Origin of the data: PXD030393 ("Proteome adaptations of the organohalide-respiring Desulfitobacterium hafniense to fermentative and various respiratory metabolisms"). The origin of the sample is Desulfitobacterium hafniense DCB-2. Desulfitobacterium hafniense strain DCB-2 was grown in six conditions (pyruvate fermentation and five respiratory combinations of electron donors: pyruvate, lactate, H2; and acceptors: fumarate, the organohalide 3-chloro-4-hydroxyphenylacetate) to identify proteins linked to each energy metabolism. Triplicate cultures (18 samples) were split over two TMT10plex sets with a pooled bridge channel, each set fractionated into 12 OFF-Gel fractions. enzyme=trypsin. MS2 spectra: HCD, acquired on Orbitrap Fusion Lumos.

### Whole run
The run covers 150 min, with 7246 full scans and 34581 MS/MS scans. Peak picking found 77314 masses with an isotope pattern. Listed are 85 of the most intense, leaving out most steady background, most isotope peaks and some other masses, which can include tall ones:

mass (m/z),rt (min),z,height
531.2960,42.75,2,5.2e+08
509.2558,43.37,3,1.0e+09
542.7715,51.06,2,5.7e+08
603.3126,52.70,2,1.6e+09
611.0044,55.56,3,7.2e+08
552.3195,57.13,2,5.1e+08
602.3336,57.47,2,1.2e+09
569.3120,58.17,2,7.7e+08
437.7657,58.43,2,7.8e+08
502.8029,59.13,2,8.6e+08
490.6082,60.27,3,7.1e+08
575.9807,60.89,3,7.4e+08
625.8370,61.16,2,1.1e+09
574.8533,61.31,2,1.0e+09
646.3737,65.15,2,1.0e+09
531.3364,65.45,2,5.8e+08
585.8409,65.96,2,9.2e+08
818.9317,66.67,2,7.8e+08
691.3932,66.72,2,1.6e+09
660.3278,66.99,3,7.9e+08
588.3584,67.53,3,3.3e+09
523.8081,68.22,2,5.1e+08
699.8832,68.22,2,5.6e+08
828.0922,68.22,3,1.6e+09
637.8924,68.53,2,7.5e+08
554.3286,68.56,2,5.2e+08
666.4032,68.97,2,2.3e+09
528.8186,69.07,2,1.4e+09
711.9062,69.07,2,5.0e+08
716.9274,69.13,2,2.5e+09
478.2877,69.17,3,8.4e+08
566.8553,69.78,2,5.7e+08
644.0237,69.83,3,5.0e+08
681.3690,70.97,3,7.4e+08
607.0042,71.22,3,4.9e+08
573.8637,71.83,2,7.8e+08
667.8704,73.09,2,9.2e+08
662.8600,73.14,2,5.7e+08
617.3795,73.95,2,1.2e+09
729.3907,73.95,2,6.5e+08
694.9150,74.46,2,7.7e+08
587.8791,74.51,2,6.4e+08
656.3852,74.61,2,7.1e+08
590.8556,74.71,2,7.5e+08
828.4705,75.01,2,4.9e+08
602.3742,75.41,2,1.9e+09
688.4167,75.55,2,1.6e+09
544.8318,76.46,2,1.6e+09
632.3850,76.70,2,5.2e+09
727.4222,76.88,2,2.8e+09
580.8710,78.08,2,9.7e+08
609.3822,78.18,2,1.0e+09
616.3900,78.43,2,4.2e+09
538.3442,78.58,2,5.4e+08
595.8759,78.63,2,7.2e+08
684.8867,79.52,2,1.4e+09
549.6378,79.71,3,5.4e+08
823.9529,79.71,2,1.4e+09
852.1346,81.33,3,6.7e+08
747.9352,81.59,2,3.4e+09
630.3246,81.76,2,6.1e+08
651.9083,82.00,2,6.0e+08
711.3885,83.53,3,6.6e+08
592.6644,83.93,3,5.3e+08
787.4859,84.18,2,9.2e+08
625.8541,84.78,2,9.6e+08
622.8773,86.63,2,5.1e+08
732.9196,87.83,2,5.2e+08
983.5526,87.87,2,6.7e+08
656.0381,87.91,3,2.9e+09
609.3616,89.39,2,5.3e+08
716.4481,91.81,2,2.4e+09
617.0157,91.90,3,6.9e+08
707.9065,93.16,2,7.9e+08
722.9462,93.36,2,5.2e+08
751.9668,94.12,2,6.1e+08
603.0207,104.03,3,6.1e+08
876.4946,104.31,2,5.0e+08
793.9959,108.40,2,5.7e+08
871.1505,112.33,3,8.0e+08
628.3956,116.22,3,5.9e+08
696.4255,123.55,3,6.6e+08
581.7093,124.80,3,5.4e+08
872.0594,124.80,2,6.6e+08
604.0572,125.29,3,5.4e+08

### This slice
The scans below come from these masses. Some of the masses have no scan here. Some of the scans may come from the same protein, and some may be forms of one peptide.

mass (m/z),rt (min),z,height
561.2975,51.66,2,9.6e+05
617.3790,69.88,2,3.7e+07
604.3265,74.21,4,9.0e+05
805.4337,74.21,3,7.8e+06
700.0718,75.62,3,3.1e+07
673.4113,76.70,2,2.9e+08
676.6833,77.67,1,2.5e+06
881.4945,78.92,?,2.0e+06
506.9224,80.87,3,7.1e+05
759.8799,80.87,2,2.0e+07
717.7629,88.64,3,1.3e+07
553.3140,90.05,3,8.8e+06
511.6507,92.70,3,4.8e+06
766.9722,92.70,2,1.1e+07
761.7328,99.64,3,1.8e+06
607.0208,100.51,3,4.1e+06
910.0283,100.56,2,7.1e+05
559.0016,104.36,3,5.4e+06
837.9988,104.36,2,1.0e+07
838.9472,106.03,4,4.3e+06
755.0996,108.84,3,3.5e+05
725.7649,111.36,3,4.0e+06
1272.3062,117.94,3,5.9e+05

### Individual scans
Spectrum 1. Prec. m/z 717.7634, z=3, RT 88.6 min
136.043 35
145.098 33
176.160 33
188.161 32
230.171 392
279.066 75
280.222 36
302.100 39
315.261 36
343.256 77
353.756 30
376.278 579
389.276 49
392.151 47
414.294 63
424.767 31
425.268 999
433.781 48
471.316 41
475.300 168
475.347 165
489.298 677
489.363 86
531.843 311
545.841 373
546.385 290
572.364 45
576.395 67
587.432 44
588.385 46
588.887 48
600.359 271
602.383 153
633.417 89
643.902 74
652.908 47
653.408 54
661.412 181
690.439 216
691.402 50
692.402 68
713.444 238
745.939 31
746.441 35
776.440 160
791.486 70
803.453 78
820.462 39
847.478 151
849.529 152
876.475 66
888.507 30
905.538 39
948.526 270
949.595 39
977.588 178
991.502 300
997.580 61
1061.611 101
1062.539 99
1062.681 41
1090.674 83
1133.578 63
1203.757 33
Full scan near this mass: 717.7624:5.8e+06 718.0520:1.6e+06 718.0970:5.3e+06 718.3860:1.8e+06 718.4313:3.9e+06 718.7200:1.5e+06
Sequence: [+229.1629]-K[+229.1629]FDQIITADDAVK[+229.1629] (99%)
Annotation: tag ion at 230.171 | int ADD at 302.100 | y1 at 376.278 | b3^2 at 425.268 | y2 at 475.347 | b4^2 at 489.298 | b5^2 at 545.841 | y3 at 546.385 | b1 at 587.432 | b6^2 at 602.383 | b7-18^2 at 643.902 | b7^2 at 652.908 | b7^2 M+1 at 653.408 | y4 at 661.412 | b9^2 at 745.939 | b9^2 M+1 at 746.441 | y5 at 776.440 | b10^2 at 803.453 | y6 at 847.478 | b3 at 849.529 | b12^2 at 888.507 | y7 at 948.526 | a4 at 949.595 | b4 at 977.588 | y8 at 1061.611 | a5 at 1062.681 | b5 at 1090.674 | b6 at 1203.757

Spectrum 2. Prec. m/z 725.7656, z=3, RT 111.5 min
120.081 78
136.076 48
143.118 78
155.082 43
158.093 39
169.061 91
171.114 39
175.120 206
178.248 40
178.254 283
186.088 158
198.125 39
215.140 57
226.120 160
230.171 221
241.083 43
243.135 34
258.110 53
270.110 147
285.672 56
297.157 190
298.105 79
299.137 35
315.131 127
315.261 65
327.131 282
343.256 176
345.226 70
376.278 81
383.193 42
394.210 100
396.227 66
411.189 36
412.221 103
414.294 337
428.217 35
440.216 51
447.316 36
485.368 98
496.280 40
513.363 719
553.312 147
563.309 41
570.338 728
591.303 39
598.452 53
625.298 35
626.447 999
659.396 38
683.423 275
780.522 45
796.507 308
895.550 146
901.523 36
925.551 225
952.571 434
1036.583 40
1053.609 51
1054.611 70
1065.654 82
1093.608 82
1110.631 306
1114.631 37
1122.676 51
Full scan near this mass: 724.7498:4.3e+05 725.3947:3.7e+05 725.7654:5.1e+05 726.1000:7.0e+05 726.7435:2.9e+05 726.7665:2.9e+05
Sequence: [+229.1629]-IAVLPGDGIGQEIIPQAVR (99%)
Annotation: int AV-28 at 143.118 | int PG at 155.082 | y1-17 at 158.093 | int AV at 171.114 | y1 at 175.120 | int GQ at 186.088 | int PQ-28 at 198.125 | int EI-28 at 215.140 | int PQ at 226.120 | tag ion at 230.171 | int EI at 243.135 | int QE at 258.110 | int PGD at 270.110 | y5^2 at 285.672 | int PQA at 297.157 | int GQE at 315.131 | a1 at 315.261 | int PGDG at 327.131 | b1 at 343.256 | y3 at 345.226 | int LPGD at 383.193 | int PQAV at 396.227 | b2 at 414.294 | int IGQE at 428.217 | int PGDGI at 440.216 | a3 at 485.368 | b3 at 513.363 | y5-17 at 553.312 | y5 at 570.338 | a4 at 598.452 | b4 at 626.447 | y6 at 683.423 | b6 at 780.522 | y7 at 796.507 | b7 at 895.550 | y8 at 925.551 | b8 at 952.571 | y9-17 at 1036.583 | y9 at 1053.609 | b9 at 1065.654 | y10-17 at 1093.608 | y10 at 1110.631 | b10 at 1122.676

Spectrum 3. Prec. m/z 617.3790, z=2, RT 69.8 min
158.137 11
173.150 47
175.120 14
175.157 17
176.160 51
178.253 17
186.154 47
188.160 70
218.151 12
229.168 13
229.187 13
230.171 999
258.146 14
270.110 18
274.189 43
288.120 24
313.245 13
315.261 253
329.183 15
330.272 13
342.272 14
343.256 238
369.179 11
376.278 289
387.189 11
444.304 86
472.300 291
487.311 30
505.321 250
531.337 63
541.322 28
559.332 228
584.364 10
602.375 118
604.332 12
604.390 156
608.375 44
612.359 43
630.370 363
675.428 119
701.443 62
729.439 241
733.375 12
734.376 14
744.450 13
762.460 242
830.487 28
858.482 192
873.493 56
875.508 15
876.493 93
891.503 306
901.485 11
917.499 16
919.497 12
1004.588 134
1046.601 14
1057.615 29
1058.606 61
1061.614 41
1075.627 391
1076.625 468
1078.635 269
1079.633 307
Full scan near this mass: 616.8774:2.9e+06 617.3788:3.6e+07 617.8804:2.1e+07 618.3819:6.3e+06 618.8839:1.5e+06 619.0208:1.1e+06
Sequence: [+229.1629]-IESAVEK[+229.1629] (99%)
Annotation: tag ion at 230.171 | int SAV at 258.146 | int ESA-18 at 270.110 | int ESA at 288.120 | a1 at 315.261 | b1 at 343.256 | y1 at 376.278 | int ESAV at 387.189 | a2 at 444.304 | b2 at 472.300 | y2-18 at 487.311 | y2 at 505.321 | a3 at 531.337 | b3-18 at 541.322 | b3 at 559.332 | a4 at 602.375 | y3 at 604.390 | prec-18^2 at 608.375 | b4-18 at 612.359 | b4 at 630.370 | y4 at 675.428 | a5 at 701.443 | b5 at 729.439 | y5-18 at 744.450 | y5 at 762.460 | a6 at 830.487 | b6 at 858.482 | y6-18 at 873.493 | y6 at 891.503

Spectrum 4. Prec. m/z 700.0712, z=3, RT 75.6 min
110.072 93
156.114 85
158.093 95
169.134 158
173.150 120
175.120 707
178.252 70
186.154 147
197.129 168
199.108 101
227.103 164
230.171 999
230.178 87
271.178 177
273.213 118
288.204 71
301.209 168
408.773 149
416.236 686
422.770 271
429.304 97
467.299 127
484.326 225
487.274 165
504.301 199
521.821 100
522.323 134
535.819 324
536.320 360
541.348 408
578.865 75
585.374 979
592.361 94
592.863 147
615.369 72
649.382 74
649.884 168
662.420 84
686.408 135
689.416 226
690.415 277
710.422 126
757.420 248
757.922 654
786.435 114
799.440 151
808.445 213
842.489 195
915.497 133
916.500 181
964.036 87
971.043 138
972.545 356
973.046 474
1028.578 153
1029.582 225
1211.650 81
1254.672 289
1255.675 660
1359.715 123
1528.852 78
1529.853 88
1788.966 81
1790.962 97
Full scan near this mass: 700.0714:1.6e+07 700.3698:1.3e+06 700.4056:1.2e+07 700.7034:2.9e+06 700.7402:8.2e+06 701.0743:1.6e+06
Sequence: [+229.1629]-ADAK[+229.1629]PEINTDTPVIR (99%)
Annotation: y1-17 at 158.093 | y1 at 175.120 | tag ion at 230.171 | y2-17 at 271.178 | a1 at 273.213 | y2 at 288.204 | b1 at 301.209 | b2 at 416.236 | b4^2 at 422.770 | y4-17 at 467.299 | y4 at 484.326 | b3 at 487.274 | b6^2 at 535.819 | b6^2 M+1 at 536.320 | y5 at 585.374 | b7^2 at 592.361 | b8^2 at 649.382 | b10^2 at 757.420 | y8 at 915.497 | y9 at 1028.578 | y11 at 1254.672

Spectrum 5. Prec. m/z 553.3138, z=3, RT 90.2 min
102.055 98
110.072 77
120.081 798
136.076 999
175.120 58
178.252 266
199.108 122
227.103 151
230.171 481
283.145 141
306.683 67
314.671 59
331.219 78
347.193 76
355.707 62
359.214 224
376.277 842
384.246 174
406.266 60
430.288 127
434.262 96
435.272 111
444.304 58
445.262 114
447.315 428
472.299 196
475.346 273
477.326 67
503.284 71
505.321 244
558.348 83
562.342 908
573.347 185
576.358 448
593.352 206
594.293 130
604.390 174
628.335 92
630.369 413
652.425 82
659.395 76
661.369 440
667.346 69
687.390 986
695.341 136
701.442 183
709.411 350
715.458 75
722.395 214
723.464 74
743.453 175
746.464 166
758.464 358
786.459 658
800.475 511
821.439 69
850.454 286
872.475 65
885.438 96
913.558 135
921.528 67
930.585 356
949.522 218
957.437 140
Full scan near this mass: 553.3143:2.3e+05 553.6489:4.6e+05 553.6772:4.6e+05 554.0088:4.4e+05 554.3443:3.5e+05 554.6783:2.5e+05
Sequence: [+229.1629]-ELTGGVYFGEK[+229.1629] (99%)
Annotation: Imm-E at 102.055 | Imm-F at 120.081 | Imm-Y at 136.076 | tag ion at 230.171 | a1 at 331.219 | b1 at 359.214 | y1 at 376.277 | a2 at 444.304 | b2 at 472.299 | y2 at 505.321 | y3 at 562.342 | b3 at 573.347 | b4 at 630.369 | a5 at 659.395 | b5 at 687.390 | y4 at 709.411 | a6 at 758.464 | b6 at 786.459 | y5 at 872.475 | a7 at 921.528 | b7 at 949.522

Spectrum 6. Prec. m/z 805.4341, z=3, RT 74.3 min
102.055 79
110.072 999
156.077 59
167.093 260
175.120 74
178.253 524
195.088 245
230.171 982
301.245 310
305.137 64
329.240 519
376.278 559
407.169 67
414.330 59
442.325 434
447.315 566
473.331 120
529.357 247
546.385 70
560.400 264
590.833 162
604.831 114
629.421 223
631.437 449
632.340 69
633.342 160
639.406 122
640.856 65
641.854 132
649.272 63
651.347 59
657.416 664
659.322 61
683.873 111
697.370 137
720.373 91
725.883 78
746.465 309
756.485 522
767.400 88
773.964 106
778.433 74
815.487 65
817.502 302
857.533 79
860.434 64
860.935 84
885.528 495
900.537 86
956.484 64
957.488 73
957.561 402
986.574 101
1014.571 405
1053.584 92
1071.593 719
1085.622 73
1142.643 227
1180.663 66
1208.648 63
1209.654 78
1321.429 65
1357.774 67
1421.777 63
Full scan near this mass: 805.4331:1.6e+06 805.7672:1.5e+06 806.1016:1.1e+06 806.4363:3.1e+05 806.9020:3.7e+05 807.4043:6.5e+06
Sequence: [+229.1629]-VISQVEEGHGQGM[+15.9949]ADALAK[+229.1629] (99%)
Annotation: Imm-E at 102.055 | Imm-H at 110.072 | int GH-28 at 167.093 | int GH at 195.088 | tag ion at 230.171 | a1 at 301.245 | b1 at 329.240 | y1 at 376.278 | a2 at 414.330 | b2 at 442.325 | y2 at 447.315 | b3 at 529.357 | y3 at 560.400 | b9^2 at 604.831 | a4 at 629.421 | y4 at 631.437 | b10^2 at 633.342 | b4-18 at 639.406 | b4 at 657.416 | b11^2 at 697.370 | b12^2 at 725.883 | y5 at 746.465 | b5 at 756.485 | y6 at 817.502 | a6 at 857.533 | b6 at 885.528 | y7-64 at 900.537 | y8-64 at 957.561 | a7 at 986.574 | b7 at 1014.571 | b8-18 at 1053.584 | b8 at 1071.593 | y9-64 at 1085.622 | y10-64 at 1142.643 | a9 at 1180.663 | b9 at 1208.648 | b9 M+1 at 1209.654

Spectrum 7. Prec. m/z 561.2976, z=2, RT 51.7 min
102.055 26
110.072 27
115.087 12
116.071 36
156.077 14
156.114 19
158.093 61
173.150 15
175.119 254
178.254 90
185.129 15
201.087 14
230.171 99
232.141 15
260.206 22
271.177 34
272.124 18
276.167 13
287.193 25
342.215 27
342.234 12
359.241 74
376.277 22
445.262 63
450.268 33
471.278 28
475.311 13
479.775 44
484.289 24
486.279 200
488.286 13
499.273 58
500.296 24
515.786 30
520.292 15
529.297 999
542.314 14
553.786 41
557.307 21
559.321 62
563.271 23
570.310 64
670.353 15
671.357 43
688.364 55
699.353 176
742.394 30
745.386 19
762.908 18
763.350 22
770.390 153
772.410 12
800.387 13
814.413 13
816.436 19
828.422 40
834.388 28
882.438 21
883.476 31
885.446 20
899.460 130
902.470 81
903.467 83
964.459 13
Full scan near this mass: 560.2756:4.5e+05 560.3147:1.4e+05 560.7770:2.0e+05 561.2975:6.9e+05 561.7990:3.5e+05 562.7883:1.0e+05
Sequence: [+229.1629]-GM[+15.9949]EAEALR (99%)
Annotation: Imm-E at 102.055 | y1-17 at 158.093 | y1 at 175.119 | tag ion at 230.171 | y2-17 at 271.177 | b1 at 287.193 | y3-17 at 342.215 | y3 at 359.241 | y4 at 488.286 | b3-64 at 499.273 | prec-64^2 at 529.297 | y5 at 559.321 | b3 at 563.271 | b4-64 at 570.310 | y6-18 at 670.353 | y6 at 688.364 | b5-64 at 699.353 | b5 at 763.350 | b6-64 at 770.390 | b6 at 834.388 | b7-64 at 883.476

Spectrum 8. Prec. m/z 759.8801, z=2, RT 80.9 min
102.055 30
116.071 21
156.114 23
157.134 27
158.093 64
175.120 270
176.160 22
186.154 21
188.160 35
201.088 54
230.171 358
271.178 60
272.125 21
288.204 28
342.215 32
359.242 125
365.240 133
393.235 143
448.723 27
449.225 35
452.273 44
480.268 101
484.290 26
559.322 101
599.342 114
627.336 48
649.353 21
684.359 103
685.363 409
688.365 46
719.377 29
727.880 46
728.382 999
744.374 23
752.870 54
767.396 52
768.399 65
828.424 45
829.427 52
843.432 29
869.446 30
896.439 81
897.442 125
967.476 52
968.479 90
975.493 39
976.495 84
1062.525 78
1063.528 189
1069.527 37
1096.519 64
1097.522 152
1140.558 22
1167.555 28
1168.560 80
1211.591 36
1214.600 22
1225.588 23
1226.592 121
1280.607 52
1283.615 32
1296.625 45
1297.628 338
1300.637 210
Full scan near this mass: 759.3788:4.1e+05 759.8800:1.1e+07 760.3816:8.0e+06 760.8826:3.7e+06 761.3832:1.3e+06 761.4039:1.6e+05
Compared with scan 7, the neutral mass is about 397.16 Da heavier. Recurring here: scan 7's y1, y3, y5 and y6. Moved by the same mass: scan 7's b1 to 684.359 (b4 here).
Sequence: [+229.1629]-YSFGM[+15.9949]EAEALR (99%)
Annotation: Imm-E at 102.055 | y1-17 at 158.093 | y1 at 175.120 | tag ion at 230.171 | y2-17 at 271.178 | int AEA at 272.125 | y2 at 288.204 | y3-17 at 342.215 | y3 at 359.242 | a1 at 365.240 | b1 at 393.235 | a2 at 452.273 | b2 at 480.268 | y5 at 559.322 | a3 at 599.342 | b3 at 627.336 | b4 at 684.359 | y6 at 688.365 | prec-64^2 at 727.880 | b5-64 at 767.396 | y8-64 at 828.424 | b6-64 at 896.439 | b7-64 at 967.476 | y9-64 at 975.493 | y10-64 at 1062.525 | b8-64 at 1096.519 | b9-64 at 1167.555

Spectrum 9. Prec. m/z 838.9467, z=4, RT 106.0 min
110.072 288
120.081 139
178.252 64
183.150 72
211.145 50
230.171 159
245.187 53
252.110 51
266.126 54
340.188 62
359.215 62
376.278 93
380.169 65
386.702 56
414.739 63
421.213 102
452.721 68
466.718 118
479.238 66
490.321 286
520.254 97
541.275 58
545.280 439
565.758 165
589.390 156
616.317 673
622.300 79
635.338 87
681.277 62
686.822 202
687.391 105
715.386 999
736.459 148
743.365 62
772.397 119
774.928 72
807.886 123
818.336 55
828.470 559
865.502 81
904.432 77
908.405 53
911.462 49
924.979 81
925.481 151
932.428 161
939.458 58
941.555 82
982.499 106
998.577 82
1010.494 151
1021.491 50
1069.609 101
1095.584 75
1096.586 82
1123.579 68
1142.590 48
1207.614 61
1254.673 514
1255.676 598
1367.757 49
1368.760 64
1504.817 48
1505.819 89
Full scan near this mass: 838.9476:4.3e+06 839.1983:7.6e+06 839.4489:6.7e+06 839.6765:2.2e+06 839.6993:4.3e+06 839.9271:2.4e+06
Sequence: [+229.1629]-EADAVLLGAVGGHQWDHLPASERPETAALL (90%)
Annotation: Imm-H at 110.072 | int LP-28 at 183.150 | int LP at 211.145 | tag ion at 230.171 | y2 at 245.187 | int GGH at 252.110 | int HQ at 266.126 | b1 at 359.215 | int GGHQ at 380.169 | int PASER at 541.275 | b3 at 545.280 | b4 at 616.317 | a5 at 687.391 | b5 at 715.386 | b6 at 828.470 | b16^2 at 924.979 | b16^2 M+1 at 925.481 | b7 at 941.555 | b8 at 998.577 | b9 at 1069.609 | y21^2 at 1142.590 | y12 at 1254.673 | y12 M+1 at 1255.676 | y13 at 1367.757 | y13 M+1 at 1368.760 | y14 at 1504.817

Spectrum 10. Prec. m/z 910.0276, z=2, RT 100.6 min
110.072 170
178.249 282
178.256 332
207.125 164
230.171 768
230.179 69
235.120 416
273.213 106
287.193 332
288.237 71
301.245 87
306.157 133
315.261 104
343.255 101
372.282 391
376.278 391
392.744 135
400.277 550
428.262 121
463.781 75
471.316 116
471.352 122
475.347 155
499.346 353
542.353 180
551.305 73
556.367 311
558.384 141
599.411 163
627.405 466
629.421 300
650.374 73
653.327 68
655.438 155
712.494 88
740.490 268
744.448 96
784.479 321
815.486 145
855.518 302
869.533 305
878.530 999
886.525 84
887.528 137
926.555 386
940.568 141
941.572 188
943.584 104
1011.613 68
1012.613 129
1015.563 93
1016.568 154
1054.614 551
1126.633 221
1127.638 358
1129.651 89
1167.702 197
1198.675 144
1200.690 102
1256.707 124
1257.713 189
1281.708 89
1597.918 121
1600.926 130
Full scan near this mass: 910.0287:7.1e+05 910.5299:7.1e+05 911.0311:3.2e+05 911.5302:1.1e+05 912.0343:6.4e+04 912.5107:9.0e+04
Sequence: [+229.1629]-GLVGAIEAADAM[+15.9949]VK[+229.1629] (99%)
Annotation: tag ion at 230.171 | b1 at 287.193 | a2 at 372.282 | y1 at 376.278 | b2 at 400.277 | a3 at 471.352 | y2 at 475.347 | b3 at 499.346 | b4 at 556.367 | y3-64 at 558.384 | a5 at 599.411 | b5 at 627.405 | y4-64 at 629.421 | a6 at 712.494 | b6 at 740.490 | y5-64 at 744.448 | y6-64 at 815.486 | b7 at 869.533 | y7-64 at 886.525 | b8 at 940.568 | b9 at 1011.613 | y8-64 at 1015.563 | b10 at 1126.633 | y11-64 at 1256.707 | y11-64 M+1 at 1257.713

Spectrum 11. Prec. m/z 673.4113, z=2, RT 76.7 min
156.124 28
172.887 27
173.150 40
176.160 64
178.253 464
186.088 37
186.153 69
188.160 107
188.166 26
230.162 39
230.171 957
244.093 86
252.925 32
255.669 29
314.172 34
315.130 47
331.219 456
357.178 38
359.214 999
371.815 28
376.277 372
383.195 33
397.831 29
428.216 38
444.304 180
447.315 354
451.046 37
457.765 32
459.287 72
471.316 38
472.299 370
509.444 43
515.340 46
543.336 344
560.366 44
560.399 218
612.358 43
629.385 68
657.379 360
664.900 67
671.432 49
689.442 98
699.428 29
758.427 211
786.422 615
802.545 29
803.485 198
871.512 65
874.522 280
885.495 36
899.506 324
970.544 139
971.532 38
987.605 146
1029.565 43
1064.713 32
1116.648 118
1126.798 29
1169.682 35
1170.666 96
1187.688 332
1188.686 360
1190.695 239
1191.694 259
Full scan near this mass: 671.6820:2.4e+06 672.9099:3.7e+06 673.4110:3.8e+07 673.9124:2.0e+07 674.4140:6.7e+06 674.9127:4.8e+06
Sequence: [+229.1629]-EIANELAK[+229.1629] (99%)
Annotation: int AN at 186.088 | tag ion at 230.171 | int NE at 244.093 | int ELA at 314.172 | int ANE at 315.130 | a1 at 331.219 | int NEL at 357.178 | b1 at 359.214 | y1 at 376.277 | int IANE at 428.216 | a2 at 444.304 | y2 at 447.315 | b2 at 472.299 | a3 at 515.340 | b3 at 543.336 | y3 at 560.399 | a4 at 629.385 | b4 at 657.379 | prec-17^2 at 664.900 | y4-18 at 671.432 | y4 at 689.442 | a5 at 758.427 | b5 at 786.422 | y5 at 803.485 | a6 at 871.512 | y6 at 874.522 | b6 at 899.506 | b7 at 970.544 | y7 at 987.605

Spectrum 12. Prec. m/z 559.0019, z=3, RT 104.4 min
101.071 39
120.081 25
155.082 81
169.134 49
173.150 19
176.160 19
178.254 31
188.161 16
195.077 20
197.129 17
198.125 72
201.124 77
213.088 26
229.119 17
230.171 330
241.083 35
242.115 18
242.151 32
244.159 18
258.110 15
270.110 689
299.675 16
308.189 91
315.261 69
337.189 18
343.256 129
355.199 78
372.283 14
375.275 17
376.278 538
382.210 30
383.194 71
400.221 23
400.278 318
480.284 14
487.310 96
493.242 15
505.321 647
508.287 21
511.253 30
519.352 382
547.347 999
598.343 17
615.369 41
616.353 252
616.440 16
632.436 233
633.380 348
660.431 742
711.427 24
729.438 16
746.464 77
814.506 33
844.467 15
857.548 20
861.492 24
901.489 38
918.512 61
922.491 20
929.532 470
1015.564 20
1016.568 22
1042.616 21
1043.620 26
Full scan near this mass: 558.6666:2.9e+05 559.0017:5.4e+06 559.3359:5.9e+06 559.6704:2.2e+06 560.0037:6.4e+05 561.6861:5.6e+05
Sequence: [+229.1629]-LGFLPGDLQEK[+229.1629] (99%)
Annotation: Imm-Q at 101.071 | Imm-F at 120.081 | int PG at 155.082 | int DL-28 at 201.124 | int DL at 229.119 | tag ion at 230.171 | int LQ at 242.151 | y2-18^2 at 244.159 | int QE at 258.110 | int PGD at 270.110 | y3-18^2 at 308.189 | a1 at 315.261 | b1 at 343.256 | a2 at 372.283 | y1 at 376.278 | int LPGD at 383.194 | b2 at 400.278 | y2-18 at 487.310 | y2 at 505.321 | y7^2 at 508.287 | int PGDLQ at 511.253 | a3 at 519.352 | b3 at 547.347 | y3-18 at 615.369 | y3-17 at 616.353 | a4 at 632.436 | y3 at 633.380 | b4 at 660.431 | y4-17 at 729.438 | y4 at 746.464 | b6 at 814.506 | y5-17 at 844.467 | y5 at 861.492 | y6-17 at 901.489 | y6 at 918.512 | b7 at 929.532 | y7 at 1015.564 | y7 M+1 at 1016.568 | b8 at 1042.616 | b8 M+1 at 1043.620

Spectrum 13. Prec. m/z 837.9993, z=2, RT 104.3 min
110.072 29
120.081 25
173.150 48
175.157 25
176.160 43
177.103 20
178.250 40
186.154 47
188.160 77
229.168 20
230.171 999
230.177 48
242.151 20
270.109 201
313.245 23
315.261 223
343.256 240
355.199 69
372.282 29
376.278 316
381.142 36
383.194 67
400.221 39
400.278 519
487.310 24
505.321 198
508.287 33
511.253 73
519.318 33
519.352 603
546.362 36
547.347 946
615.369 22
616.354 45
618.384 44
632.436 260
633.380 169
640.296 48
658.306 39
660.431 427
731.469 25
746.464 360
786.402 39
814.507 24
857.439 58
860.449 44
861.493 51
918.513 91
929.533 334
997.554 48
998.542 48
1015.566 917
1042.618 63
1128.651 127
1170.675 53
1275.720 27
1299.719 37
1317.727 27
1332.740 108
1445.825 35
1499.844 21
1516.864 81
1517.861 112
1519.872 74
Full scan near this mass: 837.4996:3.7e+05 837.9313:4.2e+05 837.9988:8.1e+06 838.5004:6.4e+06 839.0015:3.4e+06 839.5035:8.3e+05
Same neutral mass as scan 12, in a different charge state and at about the same time. Shared peaks include scan 12's y1, y2, y3, y4, y5, y6, y7 and y7^2.
Sequence: [+229.1629]-LGFLPGDLQEK[+229.1629] (99%)
Annotation: Imm-F at 120.081 | tag ion at 230.171 | int LQ at 242.151 | int PGD at 270.109 | a1 at 315.261 | b1 at 343.256 | a2 at 372.282 | y1 at 376.278 | int LPGD at 383.194 | b2 at 400.278 | y2-18 at 487.310 | y2 at 505.321 | y7^2 at 508.287 | int PGDLQ at 511.253 | a3 at 519.352 | b3 at 547.347 | y3-18 at 615.369 | y3-17 at 616.354 | a4 at 632.436 | y3 at 633.380 | int PGDLQE at 640.296 | b4 at 660.431 | y4 at 746.464 | b6 at 814.507 | y5 at 861.493 | y6 at 918.513 | b7 at 929.533 | y7-18 at 997.554 | y7-17 at 998.542 | y7 at 1015.566 | b8 at 1042.618 | y8 at 1128.651 | b9 at 1170.675 | y9 at 1275.720 | b10 at 1299.719 | y10 at 1332.740

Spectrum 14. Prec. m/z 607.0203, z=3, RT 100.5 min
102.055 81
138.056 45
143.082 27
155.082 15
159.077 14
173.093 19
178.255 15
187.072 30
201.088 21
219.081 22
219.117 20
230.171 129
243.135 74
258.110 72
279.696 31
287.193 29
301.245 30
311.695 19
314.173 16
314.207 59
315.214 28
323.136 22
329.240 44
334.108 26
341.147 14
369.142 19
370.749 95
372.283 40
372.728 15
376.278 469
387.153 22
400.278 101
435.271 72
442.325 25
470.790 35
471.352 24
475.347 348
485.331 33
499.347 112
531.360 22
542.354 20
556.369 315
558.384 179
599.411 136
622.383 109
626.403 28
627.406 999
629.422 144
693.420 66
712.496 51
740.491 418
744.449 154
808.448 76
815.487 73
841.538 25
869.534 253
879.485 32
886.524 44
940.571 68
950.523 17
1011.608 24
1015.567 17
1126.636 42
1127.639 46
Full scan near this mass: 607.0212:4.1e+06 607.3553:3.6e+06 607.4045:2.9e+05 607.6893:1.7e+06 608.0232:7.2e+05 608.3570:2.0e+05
Same neutral mass as scan 10, in a different charge state and at about the same time. Recurring here: that scan's b5, b6, b7, b8, b9, b10, y1 and y2.
Sequence: [+229.1629]-GLVGAIEAADAM[+15.9949]VK[+229.1629] (99%)
Annotation: Imm-E at 102.055 | int AA at 143.082 | int AD-28 at 159.077 | int EA-28 at 173.093 | int AD at 187.072 | int EA at 201.088 | int AM[+15.9949] at 219.081 | tag ion at 230.171 | int IE at 243.135 | int AAD at 258.110 | y3-64^2 at 279.696 | b1 at 287.193 | y3^2 at 311.695 | int AIE at 314.173 | int DAM[+15.9949] at 334.108 | a2 at 372.283 | y1 at 376.278 | int EAAD at 387.153 | b2 at 400.278 | a3 at 471.352 | y2 at 475.347 | b3 at 499.347 | b4 at 556.369 | y3-64 at 558.384 | a5 at 599.411 | y3 at 622.383 | b5 at 627.406 | y4-64 at 629.422 | y4 at 693.420 | a6 at 712.496 | b6 at 740.491 | y5-64 at 744.449 | y5 at 808.448 | y6-64 at 815.487 | a7 at 841.538 | b7 at 869.534 | y6 at 879.485 | y7-64 at 886.524 | b8 at 940.571 | y7 at 950.523 | b9 at 1011.608 | y8-64 at 1015.567 | b10 at 1126.636 | b10 M+1 at 1127.639

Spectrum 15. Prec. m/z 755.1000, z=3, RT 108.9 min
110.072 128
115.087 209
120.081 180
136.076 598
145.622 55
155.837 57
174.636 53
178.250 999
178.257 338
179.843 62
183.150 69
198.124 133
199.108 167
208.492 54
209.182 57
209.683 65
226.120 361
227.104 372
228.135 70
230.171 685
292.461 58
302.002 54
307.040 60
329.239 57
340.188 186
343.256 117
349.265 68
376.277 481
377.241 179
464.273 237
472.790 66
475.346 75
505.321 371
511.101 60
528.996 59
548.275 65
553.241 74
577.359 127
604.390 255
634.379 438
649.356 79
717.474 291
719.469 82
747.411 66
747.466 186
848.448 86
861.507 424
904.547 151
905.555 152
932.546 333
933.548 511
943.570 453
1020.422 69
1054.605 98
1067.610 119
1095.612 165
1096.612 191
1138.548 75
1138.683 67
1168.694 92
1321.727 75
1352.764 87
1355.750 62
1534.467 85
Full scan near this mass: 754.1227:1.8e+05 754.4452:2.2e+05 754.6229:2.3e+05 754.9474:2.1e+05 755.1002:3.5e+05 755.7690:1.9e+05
Sequence: [+229.1629]-FSIGIGGAYPQPELVEK[+229.1629] (99%)
Annotation: Imm-F at 120.081 | Imm-Y at 136.076 | int PQ-28 at 198.124 | int PE-28 at 199.108 | int PQ at 226.120 | int PE at 227.104 | int GIG at 228.135 | tag ion at 230.171 | int PEL at 340.188 | y1 at 376.277 | b1 at 377.241 | b2 at 464.273 | y2 at 505.321 | b3 at 577.359 | y3 at 604.390 | b4 at 634.379 | y4 at 717.474 | a5 at 719.469 | b5 at 747.466 | b7 at 861.507 | a8 at 904.547 | a8 M+1 at 905.555 | b8 at 932.546 | y6 at 943.570 | y7-17 at 1054.605 | a9 at 1067.610 | b9 at 1095.612 | b9 M+1 at 1096.612 | y8 at 1168.694

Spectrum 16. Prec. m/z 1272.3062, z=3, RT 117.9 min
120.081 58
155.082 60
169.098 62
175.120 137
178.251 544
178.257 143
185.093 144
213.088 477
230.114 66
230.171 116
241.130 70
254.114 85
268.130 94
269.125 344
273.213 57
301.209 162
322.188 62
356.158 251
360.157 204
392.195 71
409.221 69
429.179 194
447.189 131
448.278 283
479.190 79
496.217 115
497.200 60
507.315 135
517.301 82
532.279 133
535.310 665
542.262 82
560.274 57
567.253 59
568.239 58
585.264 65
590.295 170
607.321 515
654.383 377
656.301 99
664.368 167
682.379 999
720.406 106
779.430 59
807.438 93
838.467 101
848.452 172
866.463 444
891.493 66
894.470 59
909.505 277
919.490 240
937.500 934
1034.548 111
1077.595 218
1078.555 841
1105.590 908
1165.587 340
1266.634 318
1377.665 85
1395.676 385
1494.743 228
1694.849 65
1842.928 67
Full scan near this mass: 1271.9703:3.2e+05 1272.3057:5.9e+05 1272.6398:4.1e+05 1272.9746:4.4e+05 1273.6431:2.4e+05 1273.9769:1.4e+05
Sequence: [+229.1629]-AFSFPSAPAPGNSSAAAPDFSLVETSPSSSLPTSFR via the M+1 peak (99%)
Annotation: Imm-F at 120.081 | int PG at 155.082 | int AP at 169.098 | y1 at 175.120 | int PS at 185.093 | int PD at 213.088 | int SAA at 230.114 | tag ion at 230.171 | int PGN at 269.125 | a1 at 273.213 | b1 at 301.209 | y2 at 322.188 | int PGNS at 356.158 | int PDF at 360.157 | y3-17 at 392.195 | y3 at 409.221 | int PDFS at 447.189 | b2 at 448.278 | a3 at 507.315 | b3-18 at 517.301 | b3 at 535.310 | int PDFSL at 560.274 | y5-17 at 590.295 | y5 at 607.321 | a4 at 654.383 | b4-18 at 664.368 | b4 at 682.379 | y6 at 720.406 | b5 at 779.430 | y7 at 807.438 | a6 at 838.467 | b6-18 at 848.452 | b6 at 866.463 | y8 at 894.470 | a7 at 909.505 | b7-18 at 919.490 | b7 at 937.500 | b8 at 1034.548 | a9 at 1077.595 | y10 at 1078.555 | b9 at 1105.590 | y11 at 1165.587 | y12 at 1266.634 | y13-18 at 1377.665 | y13 at 1395.676 | y14 at 1494.743 | y16 at 1694.849

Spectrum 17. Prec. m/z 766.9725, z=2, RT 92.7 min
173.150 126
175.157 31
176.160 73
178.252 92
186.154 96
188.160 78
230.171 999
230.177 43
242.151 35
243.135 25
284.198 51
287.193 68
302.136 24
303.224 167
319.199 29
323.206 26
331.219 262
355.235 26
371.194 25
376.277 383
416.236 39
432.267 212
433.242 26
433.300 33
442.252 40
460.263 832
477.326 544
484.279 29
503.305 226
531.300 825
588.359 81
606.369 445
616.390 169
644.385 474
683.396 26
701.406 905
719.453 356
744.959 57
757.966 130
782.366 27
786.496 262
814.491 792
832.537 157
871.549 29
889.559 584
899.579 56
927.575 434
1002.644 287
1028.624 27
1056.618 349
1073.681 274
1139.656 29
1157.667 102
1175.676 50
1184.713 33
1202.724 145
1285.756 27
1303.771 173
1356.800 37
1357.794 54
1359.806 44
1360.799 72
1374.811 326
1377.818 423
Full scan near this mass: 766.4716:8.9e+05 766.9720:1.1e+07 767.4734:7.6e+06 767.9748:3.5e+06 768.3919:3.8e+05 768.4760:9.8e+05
Sequence: [+229.1629]-TEALGLIETK[+229.1629] (99%)
Annotation: tag ion at 230.171 | int ALG at 242.151 | int IE at 243.135 | int LGL at 284.198 | a1 at 303.224 | b1 at 331.219 | int ALGL at 355.235 | int EALG at 371.194 | y1 at 376.277 | a2 at 432.267 | b2-18 at 442.252 | b2 at 460.263 | y2 at 477.326 | a3 at 503.305 | b3 at 531.300 | y3-18 at 588.359 | y3 at 606.369 | a4 at 616.390 | b4 at 644.385 | b5-18 at 683.396 | b5 at 701.406 | y4 at 719.453 | prec-18^2 at 757.966 | a6 at 786.496 | b6 at 814.491 | y5 at 832.537 | y6-18 at 871.549 | y6 at 889.559 | a7 at 899.579 | b7 at 927.575 | y7 at 1002.644 | a8 at 1028.624 | b8 at 1056.618 | y8 at 1073.681 | b9-18 at 1139.656 | b9 at 1157.667 | y9-18 at 1184.713 | y9 at 1202.724

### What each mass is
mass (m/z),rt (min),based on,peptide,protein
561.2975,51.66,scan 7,[+229.1629]-GM[+15.9949]EAEALR,leuB
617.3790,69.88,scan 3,[+229.1629]-IESAVEK[+229.1629],leuB
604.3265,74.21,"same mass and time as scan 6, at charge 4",[+229.1629]-VISQVEEGHGQGM[+15.9949]ADALAK[+229.1629],PhoH-like protein (B8FUL5)
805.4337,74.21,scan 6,[+229.1629]-VISQVEEGHGQGM[+15.9949]ADALAK[+229.1629],PhoH-like protein (B8FUL5)
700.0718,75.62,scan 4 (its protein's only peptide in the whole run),[+229.1629]-ADAK[+229.1629]PEINTDTPVIR,Cytochrome c family protein (B8G0Q7) (rests on one peptide)
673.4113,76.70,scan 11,[+229.1629]-EIANELAK[+229.1629],leuB
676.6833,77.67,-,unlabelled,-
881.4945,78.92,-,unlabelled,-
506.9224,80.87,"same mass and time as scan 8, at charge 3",[+229.1629]-YSFGM[+15.9949]EAEALR,leuB
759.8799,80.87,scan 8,[+229.1629]-YSFGM[+15.9949]EAEALR,leuB
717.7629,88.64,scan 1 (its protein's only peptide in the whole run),[+229.1629]-K[+229.1629]FDQIITADDAVK[+229.1629],Glycosyl transferase group 1 (B8FWJ9) (rests on one peptide)
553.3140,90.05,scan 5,[+229.1629]-ELTGGVYFGEK[+229.1629],leuB
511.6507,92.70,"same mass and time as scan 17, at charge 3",[+229.1629]-TEALGLIETK[+229.1629],Microcompartments protein (B8G0E8)
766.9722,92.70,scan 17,[+229.1629]-TEALGLIETK[+229.1629],Microcompartments protein (B8G0E8)
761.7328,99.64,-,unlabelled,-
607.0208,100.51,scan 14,[+229.1629]-GLVGAIEAADAM[+15.9949]VK[+229.1629],Microcompartments protein (B8G0E8)
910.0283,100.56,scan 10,[+229.1629]-GLVGAIEAADAM[+15.9949]VK[+229.1629],Microcompartments protein (B8G0E8)
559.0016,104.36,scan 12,[+229.1629]-LGFLPGDLQEK[+229.1629],PhoH-like protein (B8FUL5)
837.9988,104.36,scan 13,[+229.1629]-LGFLPGDLQEK[+229.1629],PhoH-like protein (B8FUL5)
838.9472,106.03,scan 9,[+229.1629]-EADAVLLGAVGGHQWDHLPASERPETAALL,leuB
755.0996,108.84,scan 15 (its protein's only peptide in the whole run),[+229.1629]-FSIGIGGAYPQPELVEK[+229.1629],"Transcriptional regulator, PucR family (B8FQF7) (rests on one peptide)"
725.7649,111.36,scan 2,[+229.1629]-IAVLPGDGIGQEIIPQAVR,leuB
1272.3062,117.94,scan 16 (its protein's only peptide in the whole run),[+229.1629]-AFSFPSAPAPGNSSAAAPDFSLVETSPSSSLPTSFR via the M+1 peak,trpF (rests on one peptide)

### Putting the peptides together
- Scans 2, 3, 5, 7, 8, 9 and 11: 7 peptides of 3-isopropylmalate dehydrogenase (leuB, Q24XT2). These scans cover residues 4-22, 64-93, 135-145, 200-207 and 303-320 of its 352 residues.
- Scans 6, 12 and 13: 2 peptides of PhoH-like protein (Dhaf_4280, B8FUL5). These scans cover residues 81-99 and 173-183 of its 323 residues.
- Scans 10, 14 and 17: 2 peptides of Microcompartments protein (Dhaf_4890, B8G0E8). These scans cover residues 4-27 of its 95 residues.